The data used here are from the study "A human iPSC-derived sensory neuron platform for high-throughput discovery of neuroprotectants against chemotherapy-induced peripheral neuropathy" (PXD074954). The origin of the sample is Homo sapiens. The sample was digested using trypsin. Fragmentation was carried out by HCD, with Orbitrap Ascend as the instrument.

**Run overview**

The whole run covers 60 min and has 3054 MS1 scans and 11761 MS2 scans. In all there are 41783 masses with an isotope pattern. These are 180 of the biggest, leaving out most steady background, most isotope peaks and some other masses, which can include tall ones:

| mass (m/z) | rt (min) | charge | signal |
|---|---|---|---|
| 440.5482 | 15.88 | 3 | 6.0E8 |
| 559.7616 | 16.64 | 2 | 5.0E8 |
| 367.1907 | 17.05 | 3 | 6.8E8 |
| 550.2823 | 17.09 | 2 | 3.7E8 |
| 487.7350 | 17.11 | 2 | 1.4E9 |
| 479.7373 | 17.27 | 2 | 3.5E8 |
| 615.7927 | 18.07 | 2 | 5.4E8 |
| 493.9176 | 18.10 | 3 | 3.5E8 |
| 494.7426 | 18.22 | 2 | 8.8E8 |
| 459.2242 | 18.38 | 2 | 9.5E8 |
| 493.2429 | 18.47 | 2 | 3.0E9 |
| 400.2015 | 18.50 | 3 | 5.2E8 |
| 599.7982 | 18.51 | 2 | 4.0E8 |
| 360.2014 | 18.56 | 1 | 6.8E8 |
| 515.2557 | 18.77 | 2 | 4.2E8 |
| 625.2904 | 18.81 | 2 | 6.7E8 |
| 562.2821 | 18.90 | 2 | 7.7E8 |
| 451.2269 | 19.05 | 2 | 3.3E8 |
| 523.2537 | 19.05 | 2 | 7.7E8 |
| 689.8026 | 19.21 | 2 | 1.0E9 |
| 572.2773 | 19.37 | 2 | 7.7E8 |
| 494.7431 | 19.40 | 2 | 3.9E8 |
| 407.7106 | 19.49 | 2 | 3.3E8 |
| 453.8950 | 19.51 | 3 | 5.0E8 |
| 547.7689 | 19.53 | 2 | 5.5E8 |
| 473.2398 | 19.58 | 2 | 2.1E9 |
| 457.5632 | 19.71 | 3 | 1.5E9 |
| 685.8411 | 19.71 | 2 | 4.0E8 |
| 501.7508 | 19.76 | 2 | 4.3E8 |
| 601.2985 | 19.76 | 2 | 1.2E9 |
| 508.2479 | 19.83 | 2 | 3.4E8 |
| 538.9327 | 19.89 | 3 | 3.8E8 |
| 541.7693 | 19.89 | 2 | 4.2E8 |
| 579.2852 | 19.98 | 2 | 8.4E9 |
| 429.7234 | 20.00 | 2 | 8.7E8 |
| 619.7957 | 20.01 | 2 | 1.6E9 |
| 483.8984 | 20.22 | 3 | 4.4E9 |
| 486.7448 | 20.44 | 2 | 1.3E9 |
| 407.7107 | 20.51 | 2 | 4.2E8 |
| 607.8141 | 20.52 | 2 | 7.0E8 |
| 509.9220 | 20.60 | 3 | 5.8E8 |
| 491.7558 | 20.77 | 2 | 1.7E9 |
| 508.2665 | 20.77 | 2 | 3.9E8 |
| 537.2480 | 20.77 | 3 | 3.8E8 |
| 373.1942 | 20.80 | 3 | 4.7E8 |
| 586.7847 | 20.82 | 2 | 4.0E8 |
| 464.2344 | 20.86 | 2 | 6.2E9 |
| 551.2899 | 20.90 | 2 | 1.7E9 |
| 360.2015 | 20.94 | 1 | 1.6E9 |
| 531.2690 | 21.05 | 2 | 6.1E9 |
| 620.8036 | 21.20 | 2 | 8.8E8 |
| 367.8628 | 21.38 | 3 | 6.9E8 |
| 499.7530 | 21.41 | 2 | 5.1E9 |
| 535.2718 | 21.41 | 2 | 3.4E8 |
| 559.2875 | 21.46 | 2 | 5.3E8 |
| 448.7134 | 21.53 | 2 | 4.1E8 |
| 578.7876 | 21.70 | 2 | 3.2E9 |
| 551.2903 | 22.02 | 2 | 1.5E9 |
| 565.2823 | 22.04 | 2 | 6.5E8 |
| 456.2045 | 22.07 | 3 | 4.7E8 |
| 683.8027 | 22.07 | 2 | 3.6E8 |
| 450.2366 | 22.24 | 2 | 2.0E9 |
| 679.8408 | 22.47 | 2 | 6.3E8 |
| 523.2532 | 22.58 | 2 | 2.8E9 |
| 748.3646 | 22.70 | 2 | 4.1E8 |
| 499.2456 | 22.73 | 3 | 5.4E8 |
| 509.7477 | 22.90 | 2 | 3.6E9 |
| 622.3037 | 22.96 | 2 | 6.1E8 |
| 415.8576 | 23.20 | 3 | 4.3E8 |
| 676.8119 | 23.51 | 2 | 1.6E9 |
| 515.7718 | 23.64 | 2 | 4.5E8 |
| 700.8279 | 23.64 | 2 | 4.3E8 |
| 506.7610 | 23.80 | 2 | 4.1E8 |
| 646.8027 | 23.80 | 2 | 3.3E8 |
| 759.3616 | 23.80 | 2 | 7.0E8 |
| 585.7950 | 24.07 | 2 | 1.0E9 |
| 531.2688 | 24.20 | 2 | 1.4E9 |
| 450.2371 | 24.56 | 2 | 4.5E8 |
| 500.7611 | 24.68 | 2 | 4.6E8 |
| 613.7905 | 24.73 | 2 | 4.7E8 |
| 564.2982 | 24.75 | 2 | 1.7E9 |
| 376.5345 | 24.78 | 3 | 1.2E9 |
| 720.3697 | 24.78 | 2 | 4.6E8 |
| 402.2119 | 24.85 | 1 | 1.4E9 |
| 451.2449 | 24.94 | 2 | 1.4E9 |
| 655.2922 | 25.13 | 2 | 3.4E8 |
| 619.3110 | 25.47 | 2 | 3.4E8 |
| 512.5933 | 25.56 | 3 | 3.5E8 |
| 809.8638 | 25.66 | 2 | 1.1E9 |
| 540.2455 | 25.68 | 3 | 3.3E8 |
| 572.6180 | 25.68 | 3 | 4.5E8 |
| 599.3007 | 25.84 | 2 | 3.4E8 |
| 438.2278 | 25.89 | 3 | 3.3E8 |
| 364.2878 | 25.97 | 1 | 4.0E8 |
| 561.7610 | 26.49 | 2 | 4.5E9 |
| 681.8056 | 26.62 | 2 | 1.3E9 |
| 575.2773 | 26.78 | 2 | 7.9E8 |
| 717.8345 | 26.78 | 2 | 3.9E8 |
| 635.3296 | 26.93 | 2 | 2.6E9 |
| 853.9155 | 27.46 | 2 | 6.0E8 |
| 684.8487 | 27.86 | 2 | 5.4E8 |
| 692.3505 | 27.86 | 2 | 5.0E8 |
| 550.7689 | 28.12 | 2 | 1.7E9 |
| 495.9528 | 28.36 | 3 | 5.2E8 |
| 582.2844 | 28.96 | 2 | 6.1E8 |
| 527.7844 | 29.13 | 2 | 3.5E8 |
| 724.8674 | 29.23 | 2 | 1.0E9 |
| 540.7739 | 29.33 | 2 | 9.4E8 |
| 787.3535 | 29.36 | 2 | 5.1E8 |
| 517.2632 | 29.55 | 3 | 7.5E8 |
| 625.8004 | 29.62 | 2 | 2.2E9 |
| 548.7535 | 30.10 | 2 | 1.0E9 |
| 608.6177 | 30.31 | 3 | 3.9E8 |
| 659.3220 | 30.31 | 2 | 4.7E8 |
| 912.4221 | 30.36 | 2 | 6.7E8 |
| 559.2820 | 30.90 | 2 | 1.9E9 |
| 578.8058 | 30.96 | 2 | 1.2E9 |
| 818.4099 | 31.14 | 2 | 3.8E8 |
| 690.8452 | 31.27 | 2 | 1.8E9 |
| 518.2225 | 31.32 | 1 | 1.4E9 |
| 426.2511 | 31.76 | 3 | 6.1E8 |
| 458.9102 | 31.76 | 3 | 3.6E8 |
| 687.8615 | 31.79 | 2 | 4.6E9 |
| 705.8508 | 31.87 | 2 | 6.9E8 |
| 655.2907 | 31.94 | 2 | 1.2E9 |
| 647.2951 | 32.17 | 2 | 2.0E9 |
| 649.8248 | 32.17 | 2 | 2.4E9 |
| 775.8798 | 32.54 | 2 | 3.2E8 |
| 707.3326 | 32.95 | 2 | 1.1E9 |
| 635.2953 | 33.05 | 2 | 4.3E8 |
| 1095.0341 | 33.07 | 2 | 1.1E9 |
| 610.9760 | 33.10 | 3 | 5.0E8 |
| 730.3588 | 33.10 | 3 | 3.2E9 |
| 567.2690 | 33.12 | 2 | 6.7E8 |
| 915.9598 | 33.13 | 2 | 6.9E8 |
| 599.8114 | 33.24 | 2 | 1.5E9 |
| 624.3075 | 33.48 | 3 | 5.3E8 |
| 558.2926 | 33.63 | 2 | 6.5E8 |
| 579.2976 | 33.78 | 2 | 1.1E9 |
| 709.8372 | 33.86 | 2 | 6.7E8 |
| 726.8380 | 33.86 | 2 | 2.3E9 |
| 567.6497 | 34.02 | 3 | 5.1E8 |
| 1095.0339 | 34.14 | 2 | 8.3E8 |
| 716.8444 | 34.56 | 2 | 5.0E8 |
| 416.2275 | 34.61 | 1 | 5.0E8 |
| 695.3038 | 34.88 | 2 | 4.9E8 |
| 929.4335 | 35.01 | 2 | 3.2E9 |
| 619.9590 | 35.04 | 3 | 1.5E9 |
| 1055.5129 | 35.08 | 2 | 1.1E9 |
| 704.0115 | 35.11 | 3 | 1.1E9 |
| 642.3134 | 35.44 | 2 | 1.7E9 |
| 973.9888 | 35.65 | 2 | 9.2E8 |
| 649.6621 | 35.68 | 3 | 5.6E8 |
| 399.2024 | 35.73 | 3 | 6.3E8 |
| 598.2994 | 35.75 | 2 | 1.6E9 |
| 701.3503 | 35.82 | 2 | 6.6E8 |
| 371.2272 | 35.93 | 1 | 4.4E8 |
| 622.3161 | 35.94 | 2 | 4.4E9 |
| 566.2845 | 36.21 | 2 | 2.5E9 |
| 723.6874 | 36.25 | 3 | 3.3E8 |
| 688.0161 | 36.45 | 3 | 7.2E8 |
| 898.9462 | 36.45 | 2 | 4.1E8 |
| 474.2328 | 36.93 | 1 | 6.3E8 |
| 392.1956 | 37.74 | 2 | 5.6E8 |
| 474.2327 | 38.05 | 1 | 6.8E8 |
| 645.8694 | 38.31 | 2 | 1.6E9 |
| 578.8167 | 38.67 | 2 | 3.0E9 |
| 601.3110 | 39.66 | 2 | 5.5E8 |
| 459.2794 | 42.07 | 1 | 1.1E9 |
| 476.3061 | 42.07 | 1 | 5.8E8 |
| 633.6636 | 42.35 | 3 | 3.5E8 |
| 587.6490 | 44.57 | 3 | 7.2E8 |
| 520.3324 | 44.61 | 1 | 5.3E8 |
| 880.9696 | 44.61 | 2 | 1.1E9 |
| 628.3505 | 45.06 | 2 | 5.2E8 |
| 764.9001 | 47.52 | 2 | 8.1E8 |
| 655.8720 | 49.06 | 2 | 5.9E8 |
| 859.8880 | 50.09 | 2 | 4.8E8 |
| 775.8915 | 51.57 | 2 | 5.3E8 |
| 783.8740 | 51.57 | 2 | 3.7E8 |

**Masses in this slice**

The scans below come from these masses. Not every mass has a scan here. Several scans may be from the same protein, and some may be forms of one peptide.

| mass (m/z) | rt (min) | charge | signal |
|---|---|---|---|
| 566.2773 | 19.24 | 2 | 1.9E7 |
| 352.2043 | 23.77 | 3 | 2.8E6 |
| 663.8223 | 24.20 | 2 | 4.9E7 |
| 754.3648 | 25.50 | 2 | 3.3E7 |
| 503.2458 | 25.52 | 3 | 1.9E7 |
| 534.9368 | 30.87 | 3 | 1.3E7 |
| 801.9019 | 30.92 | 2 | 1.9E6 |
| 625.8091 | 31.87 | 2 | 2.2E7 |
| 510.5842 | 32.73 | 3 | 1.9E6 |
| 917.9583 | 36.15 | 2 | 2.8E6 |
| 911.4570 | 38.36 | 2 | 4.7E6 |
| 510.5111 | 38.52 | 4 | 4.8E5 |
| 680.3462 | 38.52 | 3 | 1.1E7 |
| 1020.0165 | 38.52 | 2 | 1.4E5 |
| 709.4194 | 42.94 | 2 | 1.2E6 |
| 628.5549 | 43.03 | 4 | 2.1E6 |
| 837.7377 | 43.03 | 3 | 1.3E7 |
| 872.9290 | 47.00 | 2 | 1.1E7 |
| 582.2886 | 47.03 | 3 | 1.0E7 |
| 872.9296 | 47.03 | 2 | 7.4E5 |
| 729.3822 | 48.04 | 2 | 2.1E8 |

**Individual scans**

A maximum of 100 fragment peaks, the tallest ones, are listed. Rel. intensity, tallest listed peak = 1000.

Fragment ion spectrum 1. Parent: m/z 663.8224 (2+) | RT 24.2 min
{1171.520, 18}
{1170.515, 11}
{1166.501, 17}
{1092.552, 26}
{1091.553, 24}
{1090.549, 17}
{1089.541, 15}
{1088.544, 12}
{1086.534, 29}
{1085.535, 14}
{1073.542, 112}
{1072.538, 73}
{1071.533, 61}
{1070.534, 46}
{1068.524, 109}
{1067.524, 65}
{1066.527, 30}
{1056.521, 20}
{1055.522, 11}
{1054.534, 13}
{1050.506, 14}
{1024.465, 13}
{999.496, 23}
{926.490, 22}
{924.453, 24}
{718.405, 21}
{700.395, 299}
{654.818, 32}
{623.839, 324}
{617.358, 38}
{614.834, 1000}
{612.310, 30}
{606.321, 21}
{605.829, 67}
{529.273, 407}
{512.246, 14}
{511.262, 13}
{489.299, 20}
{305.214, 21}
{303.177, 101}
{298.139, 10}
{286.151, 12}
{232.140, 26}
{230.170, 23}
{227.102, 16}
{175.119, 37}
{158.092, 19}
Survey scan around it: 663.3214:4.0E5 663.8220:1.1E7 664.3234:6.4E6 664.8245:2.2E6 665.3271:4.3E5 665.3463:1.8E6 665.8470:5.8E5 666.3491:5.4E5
Fragment assignments: y1 = 175.12, y2 = 232.14, y3 = 303.18, y5 = 529.27, b2 = 489.30, b3 = 617.36, b6 = 1024.47, y1-NH3 = 158.09, y3-NH3 = 286.15, y5-H2O = 511.26, y5-NH3 = 512.25, y6-H3PO4 = 612.31, b4-H3PO4 = 700.40, b6-H3PO4 = 926.49, parent-H3PO4++ = 614.83, parent-H2O++ = 654.82, int PE = 227.10, int PEA = 298.14, tag ion = 305.21
Sequence: [TMTpro]-PSQT[Phospho]PEAGR
Certainty: 0.99
Source protein: Capping protein-inhibiting regulator of actin dynamics (CRACD, Q6ZU35)

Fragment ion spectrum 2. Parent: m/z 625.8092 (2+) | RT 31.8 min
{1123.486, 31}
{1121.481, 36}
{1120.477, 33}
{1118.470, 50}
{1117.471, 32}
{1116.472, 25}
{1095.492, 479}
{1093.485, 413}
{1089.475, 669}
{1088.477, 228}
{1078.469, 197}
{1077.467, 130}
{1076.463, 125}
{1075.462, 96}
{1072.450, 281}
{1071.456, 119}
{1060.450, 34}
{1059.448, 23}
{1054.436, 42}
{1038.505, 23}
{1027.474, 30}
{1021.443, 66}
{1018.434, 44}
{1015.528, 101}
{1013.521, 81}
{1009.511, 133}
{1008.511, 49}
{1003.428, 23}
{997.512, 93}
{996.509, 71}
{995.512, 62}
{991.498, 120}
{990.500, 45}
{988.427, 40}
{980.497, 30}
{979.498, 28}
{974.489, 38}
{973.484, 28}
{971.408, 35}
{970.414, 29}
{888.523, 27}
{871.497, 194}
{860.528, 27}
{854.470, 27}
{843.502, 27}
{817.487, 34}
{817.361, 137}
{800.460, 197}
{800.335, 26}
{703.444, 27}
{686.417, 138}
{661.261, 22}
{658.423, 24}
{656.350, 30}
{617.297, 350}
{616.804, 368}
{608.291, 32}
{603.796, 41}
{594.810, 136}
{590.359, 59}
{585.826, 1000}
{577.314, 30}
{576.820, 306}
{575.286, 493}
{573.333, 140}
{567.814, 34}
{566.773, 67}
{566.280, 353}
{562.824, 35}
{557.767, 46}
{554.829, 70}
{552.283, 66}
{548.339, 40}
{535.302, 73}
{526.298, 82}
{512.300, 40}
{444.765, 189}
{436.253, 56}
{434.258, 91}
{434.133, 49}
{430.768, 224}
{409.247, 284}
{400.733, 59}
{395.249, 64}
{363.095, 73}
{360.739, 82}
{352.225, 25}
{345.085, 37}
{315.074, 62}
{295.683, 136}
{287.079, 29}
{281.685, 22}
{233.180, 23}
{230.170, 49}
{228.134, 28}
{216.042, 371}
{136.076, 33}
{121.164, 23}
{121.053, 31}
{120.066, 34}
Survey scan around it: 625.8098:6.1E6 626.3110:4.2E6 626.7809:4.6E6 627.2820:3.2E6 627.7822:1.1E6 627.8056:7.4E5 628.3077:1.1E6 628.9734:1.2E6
Fragment assignments: y1 = 120.07, y2 = 363.10, y3 = 434.13, y5 = 661.26, y6 = 817.36, b1 = 434.26, b2 = 590.36, b3 = 703.44, b4 = 817.49, b4++ = 409.25, b5 = 888.52, b5++ = 444.77, b6++ = 566.28, y2-H2O = 345.09, y6-NH3 = 800.34, b2-NH3 = 573.33, b3-NH3 = 686.42, b4-NH3 = 800.46, b4-NH3++ = 400.73, b5-NH3 = 871.50, b5-NH3++ = 436.25, b6-NH3++ = 557.77, a5 = 860.53, parent-H3PO4++ = 576.82, parent-H2O++ = 616.80, parent-NH3++ = 617.30, imm(Y) = 136.08, imm(Y(ph)) = 216.04
Sequence: [TMTpro]-ERLNAY[Phospho]T
Certainty: 0.99
Source protein: Neuronal membrane glycoprotein M6-a (GPM6A, P51674)

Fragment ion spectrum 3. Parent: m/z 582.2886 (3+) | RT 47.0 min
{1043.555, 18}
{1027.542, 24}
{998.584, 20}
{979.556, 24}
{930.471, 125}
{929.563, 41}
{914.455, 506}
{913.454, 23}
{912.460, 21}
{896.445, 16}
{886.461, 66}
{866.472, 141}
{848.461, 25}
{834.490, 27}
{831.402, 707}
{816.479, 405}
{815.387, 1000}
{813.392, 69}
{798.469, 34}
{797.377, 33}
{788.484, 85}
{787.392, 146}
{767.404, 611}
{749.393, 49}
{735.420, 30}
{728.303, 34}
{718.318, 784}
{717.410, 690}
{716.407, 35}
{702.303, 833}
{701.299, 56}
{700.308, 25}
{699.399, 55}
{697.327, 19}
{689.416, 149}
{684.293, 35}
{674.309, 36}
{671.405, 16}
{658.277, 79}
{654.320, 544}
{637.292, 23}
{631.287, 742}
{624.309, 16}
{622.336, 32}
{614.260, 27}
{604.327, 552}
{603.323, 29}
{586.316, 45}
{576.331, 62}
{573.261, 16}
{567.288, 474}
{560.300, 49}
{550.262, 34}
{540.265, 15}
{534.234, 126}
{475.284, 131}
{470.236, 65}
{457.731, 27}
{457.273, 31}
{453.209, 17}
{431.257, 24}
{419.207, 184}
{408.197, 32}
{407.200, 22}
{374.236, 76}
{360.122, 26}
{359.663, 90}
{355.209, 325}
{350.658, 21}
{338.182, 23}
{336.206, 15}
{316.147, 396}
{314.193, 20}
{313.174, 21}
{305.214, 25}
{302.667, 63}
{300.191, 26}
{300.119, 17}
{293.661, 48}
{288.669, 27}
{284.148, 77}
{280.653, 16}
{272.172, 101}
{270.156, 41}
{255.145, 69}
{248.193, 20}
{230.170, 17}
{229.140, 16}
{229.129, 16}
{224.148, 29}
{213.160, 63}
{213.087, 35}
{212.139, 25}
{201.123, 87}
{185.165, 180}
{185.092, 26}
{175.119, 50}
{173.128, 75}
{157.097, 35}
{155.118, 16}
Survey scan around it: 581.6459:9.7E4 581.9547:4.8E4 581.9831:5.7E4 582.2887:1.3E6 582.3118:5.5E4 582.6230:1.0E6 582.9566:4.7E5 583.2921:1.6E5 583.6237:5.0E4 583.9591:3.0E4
Fragment assignments: y1 = 175.12, y2 = 272.17, y3 = 419.21, y4 = 534.23, y5 = 631.29, y5++ = 316.15, y6 = 718.32, y6++ = 359.66, y7 = 831.40, y8 = 930.47, y9 = 1043.56, b2 = 573.26, b3 = 702.30, b4 = 815.39, b5 = 914.46, b6 = 1027.54, y2-NH3 = 255.15, y3-CH4SO = 355.21, y4-CH4SO = 470.24, y5-CH4SO = 567.29, y5-NH3 = 614.26, y5-CH4SO++ = 284.15, y6-CH4SO = 654.32, y6-H2O = 700.31, y6-NH3 = 701.30, y6-H2O++ = 350.66, y7-CH4SO = 767.40, y7-H2O = 813.39, y7-H2O++ = 407.20, y8-CH4SO = 866.47, y8-H2O = 912.46, y9-CH4SO = 979.56, b2-H3PO4 = 475.28, b3-H3PO4 = 604.33, b3-H2O = 684.29, b4-H3PO4 = 717.41, b4-H2O = 797.38, b5-H3PO4 = 816.48, b5-H2O = 896.45, b6-H3PO4 = 929.56, a3 = 674.31, a4 = 787.39, a5 = 886.46, int SP-CO = 157.10, int LS-CO = 173.13, int SP = 185.09, int LV-CO = 185.17, int LS = 201.12, int PD = 213.09, int LV = 213.16, int SPD = 300.12, int VLS = 300.19, int PDM[Oxidation] = 360.12, tag ion = 305.21
Sequence: [TMTpro]-S[Phospho]TELVLSPDM[Oxidation]PR
Certainty: 0.85
Alternatives: [TMTpro]-ST[Phospho]ELVLSPDM[Oxidation]PR - 0.10
Source protein: RB1-inducible coiled-coil protein 1 (RB1CC1, Q8TDY2)

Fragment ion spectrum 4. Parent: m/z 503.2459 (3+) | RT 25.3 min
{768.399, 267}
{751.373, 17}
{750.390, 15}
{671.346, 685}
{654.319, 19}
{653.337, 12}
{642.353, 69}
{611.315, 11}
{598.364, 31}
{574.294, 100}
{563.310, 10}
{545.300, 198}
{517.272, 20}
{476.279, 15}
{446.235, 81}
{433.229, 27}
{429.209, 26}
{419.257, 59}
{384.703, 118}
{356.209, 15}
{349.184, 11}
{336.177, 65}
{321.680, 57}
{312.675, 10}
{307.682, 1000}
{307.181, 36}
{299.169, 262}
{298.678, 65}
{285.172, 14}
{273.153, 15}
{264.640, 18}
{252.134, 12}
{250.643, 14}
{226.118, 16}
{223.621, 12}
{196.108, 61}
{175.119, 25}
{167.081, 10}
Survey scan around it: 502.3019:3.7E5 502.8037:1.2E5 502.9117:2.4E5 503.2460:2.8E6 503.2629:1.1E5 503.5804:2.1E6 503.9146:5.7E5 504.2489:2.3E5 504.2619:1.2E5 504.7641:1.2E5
Fragment assignments: y1 = 175.12, y3 = 349.18, y4 = 446.24, y4++ = 223.62, y5 = 517.27, y6 = 574.29, y7 = 671.35, y7++ = 336.18, y8 = 768.40, y8++ = 384.70, y9++ = 433.23, b1 = 419.26, b2 = 476.28, y4-NH3 = 429.21, y7-H2O = 653.34, y7-NH3 = 654.32, y8-H2O = 750.39, y8-NH3 = 751.37, b3-H3PO4 = 545.30, b4-H3PO4 = 642.35, int PGA = 226.12, int PPG = 252.13
Sequence: [TMTpro]-NGS[Phospho]PPPGAPSSR
Certainty: 0.99
Source protein: TSC22 domain family protein 4 (TSC22D4, Q9Y3Q8)

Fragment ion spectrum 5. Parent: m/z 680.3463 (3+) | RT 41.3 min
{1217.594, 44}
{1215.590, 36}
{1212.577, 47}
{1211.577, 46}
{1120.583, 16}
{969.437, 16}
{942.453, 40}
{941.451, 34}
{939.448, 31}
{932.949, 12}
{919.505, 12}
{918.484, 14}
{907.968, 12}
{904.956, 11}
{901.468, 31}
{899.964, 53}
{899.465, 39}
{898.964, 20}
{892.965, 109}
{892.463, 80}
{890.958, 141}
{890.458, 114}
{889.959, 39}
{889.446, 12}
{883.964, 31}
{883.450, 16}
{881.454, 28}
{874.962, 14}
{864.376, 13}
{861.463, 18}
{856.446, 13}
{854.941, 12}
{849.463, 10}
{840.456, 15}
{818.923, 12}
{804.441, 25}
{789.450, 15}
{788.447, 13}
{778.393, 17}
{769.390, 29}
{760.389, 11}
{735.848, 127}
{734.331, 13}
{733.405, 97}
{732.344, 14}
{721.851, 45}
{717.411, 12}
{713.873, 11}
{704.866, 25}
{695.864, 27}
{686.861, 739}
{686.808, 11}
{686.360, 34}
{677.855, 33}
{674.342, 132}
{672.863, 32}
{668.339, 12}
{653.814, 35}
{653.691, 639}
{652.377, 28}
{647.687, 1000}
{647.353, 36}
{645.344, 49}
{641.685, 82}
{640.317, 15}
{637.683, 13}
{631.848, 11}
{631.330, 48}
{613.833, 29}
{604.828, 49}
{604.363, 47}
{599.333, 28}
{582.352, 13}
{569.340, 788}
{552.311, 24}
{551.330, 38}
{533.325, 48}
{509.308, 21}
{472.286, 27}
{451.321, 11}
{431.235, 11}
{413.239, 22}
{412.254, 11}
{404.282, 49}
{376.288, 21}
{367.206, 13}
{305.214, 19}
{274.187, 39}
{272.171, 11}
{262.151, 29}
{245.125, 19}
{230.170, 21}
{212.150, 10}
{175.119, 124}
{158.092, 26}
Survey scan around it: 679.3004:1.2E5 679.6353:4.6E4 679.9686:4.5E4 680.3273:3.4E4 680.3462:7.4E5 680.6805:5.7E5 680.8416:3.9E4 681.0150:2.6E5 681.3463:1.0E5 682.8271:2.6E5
Fragment assignments: y1 = 175.12, y2 = 262.15, y4 = 472.29, y5 = 569.34, y13++ = 653.81, b1 = 404.28, b2 = 533.33, b3 = 604.36, b4 = 733.41, b5 = 804.44, b6 = 861.46, b7 = 918.48, b11++ = 645.34, b12++ = 735.85, b15++ = 889.45, y1-NH3 = 158.09, y2-NH3 = 245.13, y5-H2O = 551.33, y5-NH3 = 552.31, y6-H3PO4 = 652.38, y6-H2O = 732.34, y13-H3PO4++ = 604.83, y15-H3PO4++ = 704.87, y16-H3PO4++ = 769.39, b12-H3PO4++ = 686.86, b15-H3PO4++ = 840.46, b16-H3PO4++ = 883.96, a1 = 376.29, parent-H3PO4+++ = 647.69, parent-H2O+++ = 674.34, tag ion = 305.21
Sequence: [TMTpro]-VEAEAGGSGART[Phospho]PPLSR
Certainty: 0.99
Source protein: TSC22 domain family protein 4 (TSC22D4, Q9Y3Q8)

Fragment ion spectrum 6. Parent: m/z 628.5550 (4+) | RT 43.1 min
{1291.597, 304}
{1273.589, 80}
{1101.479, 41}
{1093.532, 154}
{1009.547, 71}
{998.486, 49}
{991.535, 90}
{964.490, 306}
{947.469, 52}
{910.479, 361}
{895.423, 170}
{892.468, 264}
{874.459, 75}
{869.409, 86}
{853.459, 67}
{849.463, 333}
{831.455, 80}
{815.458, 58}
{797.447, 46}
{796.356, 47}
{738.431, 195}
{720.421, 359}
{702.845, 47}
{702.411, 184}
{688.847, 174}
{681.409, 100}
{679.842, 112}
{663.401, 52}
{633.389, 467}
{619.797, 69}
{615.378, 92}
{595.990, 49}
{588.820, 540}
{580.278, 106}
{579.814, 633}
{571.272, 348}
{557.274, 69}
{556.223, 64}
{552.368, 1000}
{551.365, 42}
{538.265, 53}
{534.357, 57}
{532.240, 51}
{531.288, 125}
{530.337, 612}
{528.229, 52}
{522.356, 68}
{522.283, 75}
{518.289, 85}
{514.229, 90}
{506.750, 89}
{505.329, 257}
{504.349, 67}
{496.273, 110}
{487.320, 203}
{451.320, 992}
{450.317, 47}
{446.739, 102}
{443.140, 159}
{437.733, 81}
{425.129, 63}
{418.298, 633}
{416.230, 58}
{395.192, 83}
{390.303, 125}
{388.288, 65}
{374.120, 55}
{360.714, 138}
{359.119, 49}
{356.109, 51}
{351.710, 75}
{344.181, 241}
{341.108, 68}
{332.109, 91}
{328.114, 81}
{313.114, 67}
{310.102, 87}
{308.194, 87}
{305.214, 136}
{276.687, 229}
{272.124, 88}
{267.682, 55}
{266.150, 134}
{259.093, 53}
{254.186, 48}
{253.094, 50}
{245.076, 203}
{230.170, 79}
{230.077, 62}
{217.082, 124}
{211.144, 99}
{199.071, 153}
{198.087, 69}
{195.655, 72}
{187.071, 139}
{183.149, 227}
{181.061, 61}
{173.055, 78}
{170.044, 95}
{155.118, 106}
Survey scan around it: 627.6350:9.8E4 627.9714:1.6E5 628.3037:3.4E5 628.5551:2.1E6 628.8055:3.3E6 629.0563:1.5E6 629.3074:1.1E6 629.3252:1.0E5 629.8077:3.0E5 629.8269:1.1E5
Fragment assignments: y1 = 451.32, y2 = 552.37, y2++ = 276.69, y3 = 681.41, y4 = 738.43, y5 = 853.46, y6 = 910.48, y7 = 1009.55, b1 = 418.30, b2 = 505.33, b3 = 633.39, b4 = 720.42, b5 = 849.46, b6 = 964.49, b7 = 1093.53, y2-H2O = 534.36, y2-H2O++ = 267.68, y3-H2O = 663.40, y4-H2O++ = 360.71, y6-H2O = 892.47, y6-H2O++ = 446.74, y7-H2O = 991.54, y7-H2O++ = 496.27, b2-H2O = 487.32, b3-H2O = 615.38, b4-H2O = 702.41, b5-H2O = 831.46, b6-NH3 = 947.47, b9-H3PO4 = 1291.60, a1 = 390.30, int GD = 173.06, int GE = 187.07, int SE-H2O = 199.07, int SE = 217.08, int GDG = 230.08, int ED = 245.08, int EE = 259.09, int VGD = 272.12, int SED = 332.11, int EDE-H2O = 356.11, int GDGE = 359.12, int EDE = 374.12, tag ion = 305.21
Sequence: [TMTpro]-ISQSEDEES[Phospho]IVGDGETK[TMTpro]
Certainty: 0.99
Source protein: Stannin (SNN, O75324)

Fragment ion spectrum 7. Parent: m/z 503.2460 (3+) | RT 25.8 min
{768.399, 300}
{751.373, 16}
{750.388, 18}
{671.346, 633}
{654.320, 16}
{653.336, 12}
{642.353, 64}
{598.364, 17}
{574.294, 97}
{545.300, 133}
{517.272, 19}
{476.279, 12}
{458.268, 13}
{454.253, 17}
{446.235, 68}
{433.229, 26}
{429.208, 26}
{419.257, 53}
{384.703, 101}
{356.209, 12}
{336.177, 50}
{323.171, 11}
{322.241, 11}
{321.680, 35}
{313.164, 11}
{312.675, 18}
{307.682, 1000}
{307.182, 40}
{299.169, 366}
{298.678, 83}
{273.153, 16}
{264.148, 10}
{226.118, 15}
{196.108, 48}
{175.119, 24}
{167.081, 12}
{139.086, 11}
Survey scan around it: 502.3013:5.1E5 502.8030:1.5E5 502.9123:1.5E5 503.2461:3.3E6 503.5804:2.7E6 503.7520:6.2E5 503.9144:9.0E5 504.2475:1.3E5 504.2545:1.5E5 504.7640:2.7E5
Same precursor as scan 4. The peaks in common include that scan's y4, y5, y6, y7, y7++, y8, y8++ and y9++.
Fragment assignments: y1 = 175.12, y4 = 446.24, y5 = 517.27, y6 = 574.29, y7 = 671.35, y7++ = 336.18, y8 = 768.40, y8++ = 384.70, y9++ = 433.23, b1 = 419.26, b2 = 476.28, y4-NH3 = 429.21, y7-H2O = 653.34, y7-NH3 = 654.32, y8-H2O = 750.39, y8-NH3 = 751.37, b2-H2O = 458.27, b3-H3PO4 = 545.30, b4-H3PO4 = 642.35, int PGA = 226.12, int PPGA = 323.17
Sequence: [TMTpro]-NGS[Phospho]PPPGAPSSR
Certainty: 0.99
Source protein: TSC22 domain family protein 4 (TSC22D4, Q9Y3Q8)

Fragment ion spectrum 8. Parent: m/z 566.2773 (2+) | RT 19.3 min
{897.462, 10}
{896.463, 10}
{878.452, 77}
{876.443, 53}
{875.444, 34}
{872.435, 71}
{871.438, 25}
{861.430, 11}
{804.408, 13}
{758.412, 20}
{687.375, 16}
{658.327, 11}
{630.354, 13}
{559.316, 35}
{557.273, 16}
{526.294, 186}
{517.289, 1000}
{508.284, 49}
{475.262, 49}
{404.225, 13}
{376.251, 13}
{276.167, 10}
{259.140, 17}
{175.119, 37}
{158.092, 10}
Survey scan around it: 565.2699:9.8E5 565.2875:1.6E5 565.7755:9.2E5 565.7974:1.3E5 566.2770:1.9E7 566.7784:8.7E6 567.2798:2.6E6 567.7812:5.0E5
Fragment assignments: y1 = 175.12, y2 = 276.17, y4 = 404.23, y5 = 475.26, b1 = 376.25, y1-NH3 = 158.09, y2-NH3 = 259.14, y7-H3PO4 = 658.33, b3-H3PO4 = 559.32, b4-H3PO4 = 630.35, b5-H3PO4 = 687.38, b6-H3PO4 = 758.41, parent-H3PO4++ = 517.29, parent-H2O++ = 557.27
Sequence: [TMTpro]-ANS[Phospho]AGATR
Certainty: 0.99
Source protein: Gelsolin (GSN, P06396)

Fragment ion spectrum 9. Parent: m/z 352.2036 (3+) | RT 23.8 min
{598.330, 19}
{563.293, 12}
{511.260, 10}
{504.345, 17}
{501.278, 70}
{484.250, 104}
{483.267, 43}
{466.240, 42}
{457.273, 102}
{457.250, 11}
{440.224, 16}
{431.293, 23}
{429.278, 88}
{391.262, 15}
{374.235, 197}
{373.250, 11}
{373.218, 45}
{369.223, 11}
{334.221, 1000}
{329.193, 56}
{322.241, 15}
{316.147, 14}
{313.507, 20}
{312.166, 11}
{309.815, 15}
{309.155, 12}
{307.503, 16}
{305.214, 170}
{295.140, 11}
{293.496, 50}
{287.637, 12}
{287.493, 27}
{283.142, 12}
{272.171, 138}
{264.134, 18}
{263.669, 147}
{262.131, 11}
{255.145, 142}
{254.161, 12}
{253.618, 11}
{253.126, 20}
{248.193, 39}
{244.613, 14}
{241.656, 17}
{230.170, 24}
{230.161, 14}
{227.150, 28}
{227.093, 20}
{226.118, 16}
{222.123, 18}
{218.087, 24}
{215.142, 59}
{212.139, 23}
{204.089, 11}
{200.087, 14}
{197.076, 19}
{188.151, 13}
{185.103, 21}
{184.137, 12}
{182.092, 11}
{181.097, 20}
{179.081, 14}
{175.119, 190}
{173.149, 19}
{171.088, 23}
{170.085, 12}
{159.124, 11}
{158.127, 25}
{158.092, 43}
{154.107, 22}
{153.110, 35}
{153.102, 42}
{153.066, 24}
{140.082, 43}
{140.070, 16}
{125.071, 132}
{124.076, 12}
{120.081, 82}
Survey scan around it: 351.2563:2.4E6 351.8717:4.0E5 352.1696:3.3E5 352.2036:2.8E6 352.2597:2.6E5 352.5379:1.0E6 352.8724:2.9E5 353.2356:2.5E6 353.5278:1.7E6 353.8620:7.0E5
Fragment assignments: none made
Sequence: none found

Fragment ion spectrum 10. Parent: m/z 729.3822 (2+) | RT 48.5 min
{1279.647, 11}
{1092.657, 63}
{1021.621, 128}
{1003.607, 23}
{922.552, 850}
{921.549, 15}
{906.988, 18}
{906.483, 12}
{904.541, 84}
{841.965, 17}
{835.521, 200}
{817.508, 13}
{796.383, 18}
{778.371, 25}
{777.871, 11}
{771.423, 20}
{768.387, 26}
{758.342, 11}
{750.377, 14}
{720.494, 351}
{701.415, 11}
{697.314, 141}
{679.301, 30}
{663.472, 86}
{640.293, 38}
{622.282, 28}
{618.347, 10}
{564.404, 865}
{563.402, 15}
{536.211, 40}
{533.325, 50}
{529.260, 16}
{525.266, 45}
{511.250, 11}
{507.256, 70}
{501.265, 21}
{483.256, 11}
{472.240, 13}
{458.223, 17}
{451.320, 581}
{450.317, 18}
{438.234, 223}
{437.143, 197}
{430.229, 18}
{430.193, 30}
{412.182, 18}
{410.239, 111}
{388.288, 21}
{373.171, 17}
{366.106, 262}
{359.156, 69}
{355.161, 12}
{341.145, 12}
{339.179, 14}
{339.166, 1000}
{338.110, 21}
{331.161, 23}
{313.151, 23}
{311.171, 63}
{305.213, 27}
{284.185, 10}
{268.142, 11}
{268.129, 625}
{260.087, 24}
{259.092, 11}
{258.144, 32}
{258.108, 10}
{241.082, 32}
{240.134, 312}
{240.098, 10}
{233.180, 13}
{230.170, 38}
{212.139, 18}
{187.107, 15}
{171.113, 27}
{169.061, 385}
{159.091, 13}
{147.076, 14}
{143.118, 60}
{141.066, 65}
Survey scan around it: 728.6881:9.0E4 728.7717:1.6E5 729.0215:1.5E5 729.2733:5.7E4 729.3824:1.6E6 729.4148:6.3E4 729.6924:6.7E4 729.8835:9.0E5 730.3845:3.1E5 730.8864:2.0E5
Fragment assignments: none made
Sequence: no reliable match

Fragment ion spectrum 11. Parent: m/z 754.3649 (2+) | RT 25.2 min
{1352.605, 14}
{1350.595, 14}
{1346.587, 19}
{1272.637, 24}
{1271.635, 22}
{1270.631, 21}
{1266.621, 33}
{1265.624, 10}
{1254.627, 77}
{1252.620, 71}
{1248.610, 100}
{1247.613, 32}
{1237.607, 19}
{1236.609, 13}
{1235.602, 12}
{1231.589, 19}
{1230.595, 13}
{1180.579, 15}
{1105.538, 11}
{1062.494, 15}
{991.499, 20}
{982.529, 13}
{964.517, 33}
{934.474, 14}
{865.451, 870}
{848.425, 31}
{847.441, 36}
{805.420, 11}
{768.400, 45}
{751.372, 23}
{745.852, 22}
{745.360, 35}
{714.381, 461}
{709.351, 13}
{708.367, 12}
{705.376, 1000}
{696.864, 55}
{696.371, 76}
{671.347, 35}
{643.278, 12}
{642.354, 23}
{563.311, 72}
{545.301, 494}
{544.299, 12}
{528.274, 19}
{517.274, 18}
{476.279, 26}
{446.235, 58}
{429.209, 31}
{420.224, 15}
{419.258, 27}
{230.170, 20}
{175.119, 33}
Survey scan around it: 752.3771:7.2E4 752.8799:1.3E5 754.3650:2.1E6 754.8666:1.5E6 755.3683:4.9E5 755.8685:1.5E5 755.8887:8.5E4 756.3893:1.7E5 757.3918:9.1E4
Same neutral mass as scan 4, at another charge and at about the same time. Shared peaks include that scan's b1, b2, y1, y4, y5, y7 and y8.
Fragment assignments: y1 = 175.12, y4 = 446.24, y5 = 517.27, y7 = 671.35, y8 = 768.40, y9 = 865.45, b1 = 419.26, b2 = 476.28, b3 = 643.28, b8 = 1062.49, y4-NH3 = 429.21, y8-NH3 = 751.37, y9-H2O = 847.44, y9-NH3 = 848.43, y10-H3PO4 = 934.47, y11-H3PO4 = 991.50, b3-H3PO4 = 545.30, b4-H3PO4 = 642.35, b8-H3PO4 = 964.52, parent-H3PO4++ = 705.38, parent-H2O++ = 745.36, parent-NH3++ = 745.85, int PPPGA = 420.22
Sequence: [TMTpro]-NGS[Phospho]PPPGAPSSR
Certainty: 0.99
Source protein: TSC22 domain family protein 4 (TSC22D4, Q9Y3Q8)

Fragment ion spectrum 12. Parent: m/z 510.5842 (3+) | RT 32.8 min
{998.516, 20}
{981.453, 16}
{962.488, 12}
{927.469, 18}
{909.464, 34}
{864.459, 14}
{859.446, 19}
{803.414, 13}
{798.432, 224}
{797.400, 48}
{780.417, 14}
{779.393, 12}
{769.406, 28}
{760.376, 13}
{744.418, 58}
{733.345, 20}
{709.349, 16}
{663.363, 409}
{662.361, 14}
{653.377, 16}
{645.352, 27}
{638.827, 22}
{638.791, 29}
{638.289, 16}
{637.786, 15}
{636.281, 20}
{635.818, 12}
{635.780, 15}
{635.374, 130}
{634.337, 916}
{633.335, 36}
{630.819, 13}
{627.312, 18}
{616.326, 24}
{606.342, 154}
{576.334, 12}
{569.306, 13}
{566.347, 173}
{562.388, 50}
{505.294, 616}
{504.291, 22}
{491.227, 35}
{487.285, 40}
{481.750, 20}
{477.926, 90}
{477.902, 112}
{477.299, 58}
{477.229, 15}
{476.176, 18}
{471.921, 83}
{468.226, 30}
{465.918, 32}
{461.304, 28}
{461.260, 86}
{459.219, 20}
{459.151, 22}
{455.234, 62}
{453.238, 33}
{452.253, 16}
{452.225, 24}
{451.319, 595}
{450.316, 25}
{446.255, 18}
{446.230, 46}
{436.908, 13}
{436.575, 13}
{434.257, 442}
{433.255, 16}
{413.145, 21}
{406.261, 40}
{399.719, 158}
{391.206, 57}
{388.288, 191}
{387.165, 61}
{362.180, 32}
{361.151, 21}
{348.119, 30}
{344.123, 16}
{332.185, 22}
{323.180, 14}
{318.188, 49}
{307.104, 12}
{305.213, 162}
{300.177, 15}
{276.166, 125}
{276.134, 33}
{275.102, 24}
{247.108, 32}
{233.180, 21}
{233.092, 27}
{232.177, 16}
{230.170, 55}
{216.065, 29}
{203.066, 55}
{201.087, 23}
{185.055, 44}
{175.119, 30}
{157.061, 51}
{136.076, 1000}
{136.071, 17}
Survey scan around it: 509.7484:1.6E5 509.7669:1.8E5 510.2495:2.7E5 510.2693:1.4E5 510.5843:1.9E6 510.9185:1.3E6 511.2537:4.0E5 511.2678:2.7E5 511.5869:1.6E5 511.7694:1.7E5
Fragment assignments: y1 = 451.32, y2 = 566.35, y3 = 733.35, b1 = 434.26, b2 = 505.29, b3 = 634.34, b4 = 797.40, y3-H3PO4 = 635.37, y3-H3PO4++ = 318.19, y4-H3PO4 = 798.43, y4-H3PO4++ = 399.72, y5-H3PO4 = 927.47, y6-H3PO4 = 998.52, b2-H2O = 487.29, b3-H2O = 616.33, b4-H2O = 779.39, b6-H3PO4 = 981.45, a1 = 406.26, a2 = 477.30, a3 = 606.34, a4 = 769.41, parent-H3PO4+++ = 477.93, int AE = 201.09, imm(Y) = 136.08, tag ion = 305.21
Sequence: [TMTpro]-EAEYS[Phospho]DK[TMTpro]
Certainty: 0.99
Source protein: Ephrin type-B receptor 4 (EPHB4, P54760)

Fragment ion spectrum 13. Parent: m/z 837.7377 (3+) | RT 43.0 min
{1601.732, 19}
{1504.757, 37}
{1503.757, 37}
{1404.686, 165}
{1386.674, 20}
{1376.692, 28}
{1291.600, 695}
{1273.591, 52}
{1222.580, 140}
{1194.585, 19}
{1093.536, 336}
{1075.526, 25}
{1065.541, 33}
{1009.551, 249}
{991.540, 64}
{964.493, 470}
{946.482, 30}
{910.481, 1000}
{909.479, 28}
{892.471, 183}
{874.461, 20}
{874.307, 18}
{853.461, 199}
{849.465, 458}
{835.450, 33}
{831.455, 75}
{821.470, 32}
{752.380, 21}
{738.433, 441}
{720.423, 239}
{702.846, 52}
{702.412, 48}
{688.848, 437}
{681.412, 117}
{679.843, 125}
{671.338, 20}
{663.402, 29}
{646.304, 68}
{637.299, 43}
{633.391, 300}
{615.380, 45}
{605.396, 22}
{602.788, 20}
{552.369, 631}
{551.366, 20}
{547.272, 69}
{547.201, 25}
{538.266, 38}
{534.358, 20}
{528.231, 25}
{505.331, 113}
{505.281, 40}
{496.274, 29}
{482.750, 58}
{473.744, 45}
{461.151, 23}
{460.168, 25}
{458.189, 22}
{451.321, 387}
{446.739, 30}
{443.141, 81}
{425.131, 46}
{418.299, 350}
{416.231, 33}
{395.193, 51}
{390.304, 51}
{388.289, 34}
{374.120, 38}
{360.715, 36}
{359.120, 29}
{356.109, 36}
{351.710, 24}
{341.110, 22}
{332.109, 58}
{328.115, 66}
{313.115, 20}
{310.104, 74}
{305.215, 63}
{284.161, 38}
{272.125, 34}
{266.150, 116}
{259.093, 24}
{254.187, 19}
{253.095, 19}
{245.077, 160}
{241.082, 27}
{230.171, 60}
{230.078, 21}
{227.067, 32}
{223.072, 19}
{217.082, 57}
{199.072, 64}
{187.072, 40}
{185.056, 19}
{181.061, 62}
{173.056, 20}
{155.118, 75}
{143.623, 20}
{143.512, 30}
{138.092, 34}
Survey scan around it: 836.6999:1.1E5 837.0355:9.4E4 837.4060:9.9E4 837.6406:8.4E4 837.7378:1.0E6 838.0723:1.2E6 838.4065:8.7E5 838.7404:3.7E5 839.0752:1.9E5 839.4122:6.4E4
The same neutral mass as scan 6, at another charge and at about the same time. Recurring here: scan 6's b7, y1, y2, y3, y4, y5, y6 and y7.
Fragment assignments: y1 = 451.32, y2 = 552.37, y3 = 681.41, y4 = 738.43, y5 = 853.46, y6 = 910.48, y7 = 1009.55, y7++ = 505.28, b1 = 418.30, b2 = 505.33, b3 = 633.39, b4 = 720.42, b5 = 849.47, b6 = 964.49, b7 = 1093.54, b8 = 1222.58, b11 = 1601.73, y2-H2O = 534.36, y3-H2O = 663.40, y4-H2O++ = 360.72, y5-H2O = 835.45, y6-H2O = 892.47, y6-H2O++ = 446.74, y7-H2O = 991.54, y7-H2O++ = 496.27, b3-H2O = 615.38, b4-H2O = 702.41, b5-H2O = 831.46, b6-H2O = 946.48, b7-H2O = 1075.53, b9-H3PO4 = 1291.60, b10-H3PO4 = 1404.69, b11-H3PO4 = 1503.76, a1 = 390.30, a3 = 605.40, a5 = 821.47, a7 = 1065.54, a8 = 1194.59, int GD = 173.06, int GE = 187.07, int SE-H2O = 199.07, int SE = 217.08, int ED-H2O = 227.07, int GDG = 230.08, int EE-H2O = 241.08, int ED = 245.08, int EE = 259.09, int VGD = 272.13, int SED = 332.11, int EDE-H2O = 356.11, int GDGE = 359.12, int EDE = 374.12, int QSED = 460.17, int SEDE = 461.15, tag ion = 305.22, b11-H3PO4 isotope = 1504.76
Sequence: [TMTpro]-ISQSEDEES[Phospho]IVGDGETK[TMTpro]
Certainty: 0.99
Source protein: Stannin (SNN, O75324)

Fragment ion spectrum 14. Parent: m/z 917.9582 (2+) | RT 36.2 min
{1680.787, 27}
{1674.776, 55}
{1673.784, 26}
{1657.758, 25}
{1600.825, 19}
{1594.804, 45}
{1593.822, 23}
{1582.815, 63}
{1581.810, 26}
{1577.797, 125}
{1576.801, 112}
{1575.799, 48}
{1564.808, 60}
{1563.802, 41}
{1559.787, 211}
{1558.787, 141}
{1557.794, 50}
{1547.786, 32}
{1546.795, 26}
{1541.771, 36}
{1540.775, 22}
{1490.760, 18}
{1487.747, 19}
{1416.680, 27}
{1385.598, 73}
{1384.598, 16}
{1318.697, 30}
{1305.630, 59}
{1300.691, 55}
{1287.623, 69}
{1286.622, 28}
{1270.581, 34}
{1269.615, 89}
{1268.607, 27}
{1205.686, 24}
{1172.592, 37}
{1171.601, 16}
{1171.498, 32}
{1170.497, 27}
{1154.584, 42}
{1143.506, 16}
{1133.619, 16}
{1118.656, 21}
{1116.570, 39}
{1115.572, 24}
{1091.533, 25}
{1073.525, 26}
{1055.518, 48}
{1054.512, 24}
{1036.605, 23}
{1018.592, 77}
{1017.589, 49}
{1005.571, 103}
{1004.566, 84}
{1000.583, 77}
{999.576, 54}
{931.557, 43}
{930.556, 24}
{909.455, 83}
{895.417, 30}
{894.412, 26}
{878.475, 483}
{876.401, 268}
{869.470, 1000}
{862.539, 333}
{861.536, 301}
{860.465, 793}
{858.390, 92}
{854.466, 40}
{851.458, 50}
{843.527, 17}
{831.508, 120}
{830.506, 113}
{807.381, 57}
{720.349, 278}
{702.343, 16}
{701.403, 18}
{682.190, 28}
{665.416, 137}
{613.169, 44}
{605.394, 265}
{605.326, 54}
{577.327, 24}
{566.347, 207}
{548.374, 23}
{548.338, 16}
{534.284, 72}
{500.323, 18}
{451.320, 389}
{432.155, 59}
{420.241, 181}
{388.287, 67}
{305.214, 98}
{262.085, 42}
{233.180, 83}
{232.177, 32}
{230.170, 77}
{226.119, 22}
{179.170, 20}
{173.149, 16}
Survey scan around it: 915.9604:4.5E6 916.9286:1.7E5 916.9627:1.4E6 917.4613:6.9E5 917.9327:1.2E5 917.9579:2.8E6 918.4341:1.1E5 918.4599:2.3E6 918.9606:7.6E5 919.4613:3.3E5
Fragment assignments: y1 = 451.32, y2 = 566.35, y3 = 665.42, y5 = 861.54, y7 = 1115.57, b1 = 420.24, b2 = 534.28, b3 = 605.33, b4 = 720.35, b5 = 807.38, b8 = 1170.50, b10 = 1384.60, y2-H2O = 548.34, y5-H2O = 843.53, y6-H3PO4 = 930.56, y7-H3PO4 = 1017.59, b4-H2O = 702.34, b6-H3PO4 = 876.40, b9-H3PO4 = 1171.60, b10-H3PO4 = 1286.62, a3 = 577.33, tag ion = 305.21, y5 isotope = 862.54, b8 isotope = 1171.50
Sequence: [TMTpro]-DNADSS[Phospho]PVVDK[TMTpro]
Certainty: 0.99
Source protein: Kinectin (KTN1, Q86UP2)

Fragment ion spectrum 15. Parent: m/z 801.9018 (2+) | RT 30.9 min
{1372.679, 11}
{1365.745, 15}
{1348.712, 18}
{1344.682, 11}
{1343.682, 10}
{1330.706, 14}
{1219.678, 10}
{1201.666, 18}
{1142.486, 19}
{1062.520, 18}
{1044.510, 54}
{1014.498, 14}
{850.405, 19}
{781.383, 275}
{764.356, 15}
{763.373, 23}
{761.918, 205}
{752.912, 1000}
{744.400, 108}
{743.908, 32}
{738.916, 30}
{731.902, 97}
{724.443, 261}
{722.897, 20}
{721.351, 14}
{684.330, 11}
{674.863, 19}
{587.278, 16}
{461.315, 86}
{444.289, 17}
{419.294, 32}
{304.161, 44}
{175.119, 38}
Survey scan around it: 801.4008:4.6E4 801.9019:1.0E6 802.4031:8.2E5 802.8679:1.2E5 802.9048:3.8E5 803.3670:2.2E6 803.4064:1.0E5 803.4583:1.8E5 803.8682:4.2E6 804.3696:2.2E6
Fragment assignments: y1 = 175.12, y2 = 304.16, y5 = 587.28, y6 = 684.33, y7 = 781.38, y10 = 1142.49, b1 = 461.32, y7-H2O = 763.37, y7-NH3 = 764.36, y8-H3PO4 = 850.41, y10-H3PO4 = 1044.51, b4-H3PO4 = 724.44, b9-H3PO4 = 1201.67, b10-H3PO4 = 1330.71, parent-H3PO4++ = 752.91
Sequence: [TMTpro]-RPPS[Phospho]PPGPEER
Certainty: 0.99
Source protein: Capping protein-inhibiting regulator of actin dynamics (CRACD, Q6ZU35)

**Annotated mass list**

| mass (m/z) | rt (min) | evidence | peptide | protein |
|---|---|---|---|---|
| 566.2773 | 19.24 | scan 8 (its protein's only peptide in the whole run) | [TMTpro]-ANS[Phospho]AGATR | GSN (rests on one peptide) |
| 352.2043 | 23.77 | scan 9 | unknown | - |
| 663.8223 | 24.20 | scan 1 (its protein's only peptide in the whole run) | [TMTpro]-PSQT[Phospho]PEAGR | CRACD (rests on one peptide) |
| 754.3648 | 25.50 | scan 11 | [TMTpro]-NGS[Phospho]PPPGAPSSR | TSC22D4 |
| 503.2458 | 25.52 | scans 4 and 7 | [TMTpro]-NGS[Phospho]PPPGAPSSR | TSC22D4 |
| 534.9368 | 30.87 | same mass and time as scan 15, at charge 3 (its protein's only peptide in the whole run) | [TMTpro]-RPPS[Phospho]PPGPEER | CRACD (rests on one peptide) |
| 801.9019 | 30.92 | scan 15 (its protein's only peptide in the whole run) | [TMTpro]-RPPS[Phospho]PPGPEER | CRACD (rests on one peptide) |
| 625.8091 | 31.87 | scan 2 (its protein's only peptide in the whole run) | [TMTpro]-ERLNAY[Phospho]T | GPM6A (rests on one peptide) |
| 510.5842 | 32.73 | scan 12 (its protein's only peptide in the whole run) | [TMTpro]-EAEYS[Phospho]DK[TMTpro] | EPHB4 (rests on one peptide) |
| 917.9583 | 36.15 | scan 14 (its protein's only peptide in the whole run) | [TMTpro]-DNADSS[Phospho]PVVDK[TMTpro] | KTN1 (rests on one peptide) |
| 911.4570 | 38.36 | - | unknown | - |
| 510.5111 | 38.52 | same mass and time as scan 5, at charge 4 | [TMTpro]-VEAEAGGSGART[Phospho]PPLSR | TSC22D4 |
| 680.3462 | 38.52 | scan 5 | [TMTpro]-VEAEAGGSGART[Phospho]PPLSR | TSC22D4 |
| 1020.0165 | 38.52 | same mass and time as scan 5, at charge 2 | [TMTpro]-VEAEAGGSGART[Phospho]PPLSR | TSC22D4 |
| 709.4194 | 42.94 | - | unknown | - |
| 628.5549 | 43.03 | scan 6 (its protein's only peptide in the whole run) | [TMTpro]-ISQSEDEES[Phospho]IVGDGETK[TMTpro] | SNN (rests on one peptide) |
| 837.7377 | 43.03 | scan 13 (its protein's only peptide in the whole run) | [TMTpro]-ISQSEDEES[Phospho]IVGDGETK[TMTpro] | SNN (rests on one peptide) |
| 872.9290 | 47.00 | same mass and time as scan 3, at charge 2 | [TMTpro]-S[Phospho]TELVLSPDM[Oxidation]PR (site uncertain) | RB1CC1 |
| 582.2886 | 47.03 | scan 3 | [TMTpro]-S[Phospho]TELVLSPDM[Oxidation]PR (site uncertain) | RB1CC1 |
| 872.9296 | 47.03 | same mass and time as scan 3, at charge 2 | [TMTpro]-S[Phospho]TELVLSPDM[Oxidation]PR (site uncertain) | RB1CC1 |
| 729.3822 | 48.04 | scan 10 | unknown | - |

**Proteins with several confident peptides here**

- Scans 1 and 15: 2 peptides of Capping protein-inhibiting regulator of actin dynamics (CRACD, Q6ZU35). These scans cover residues 1014-1024 and 1053-1061 of its 1233 residues.
- Scans 4, 5, 7 and 11: 2 peptides of TSC22 domain family protein 4 (TSC22D4, Q9Y3Q8). These scans cover residues 60-71 and 218-234 of its 395 residues.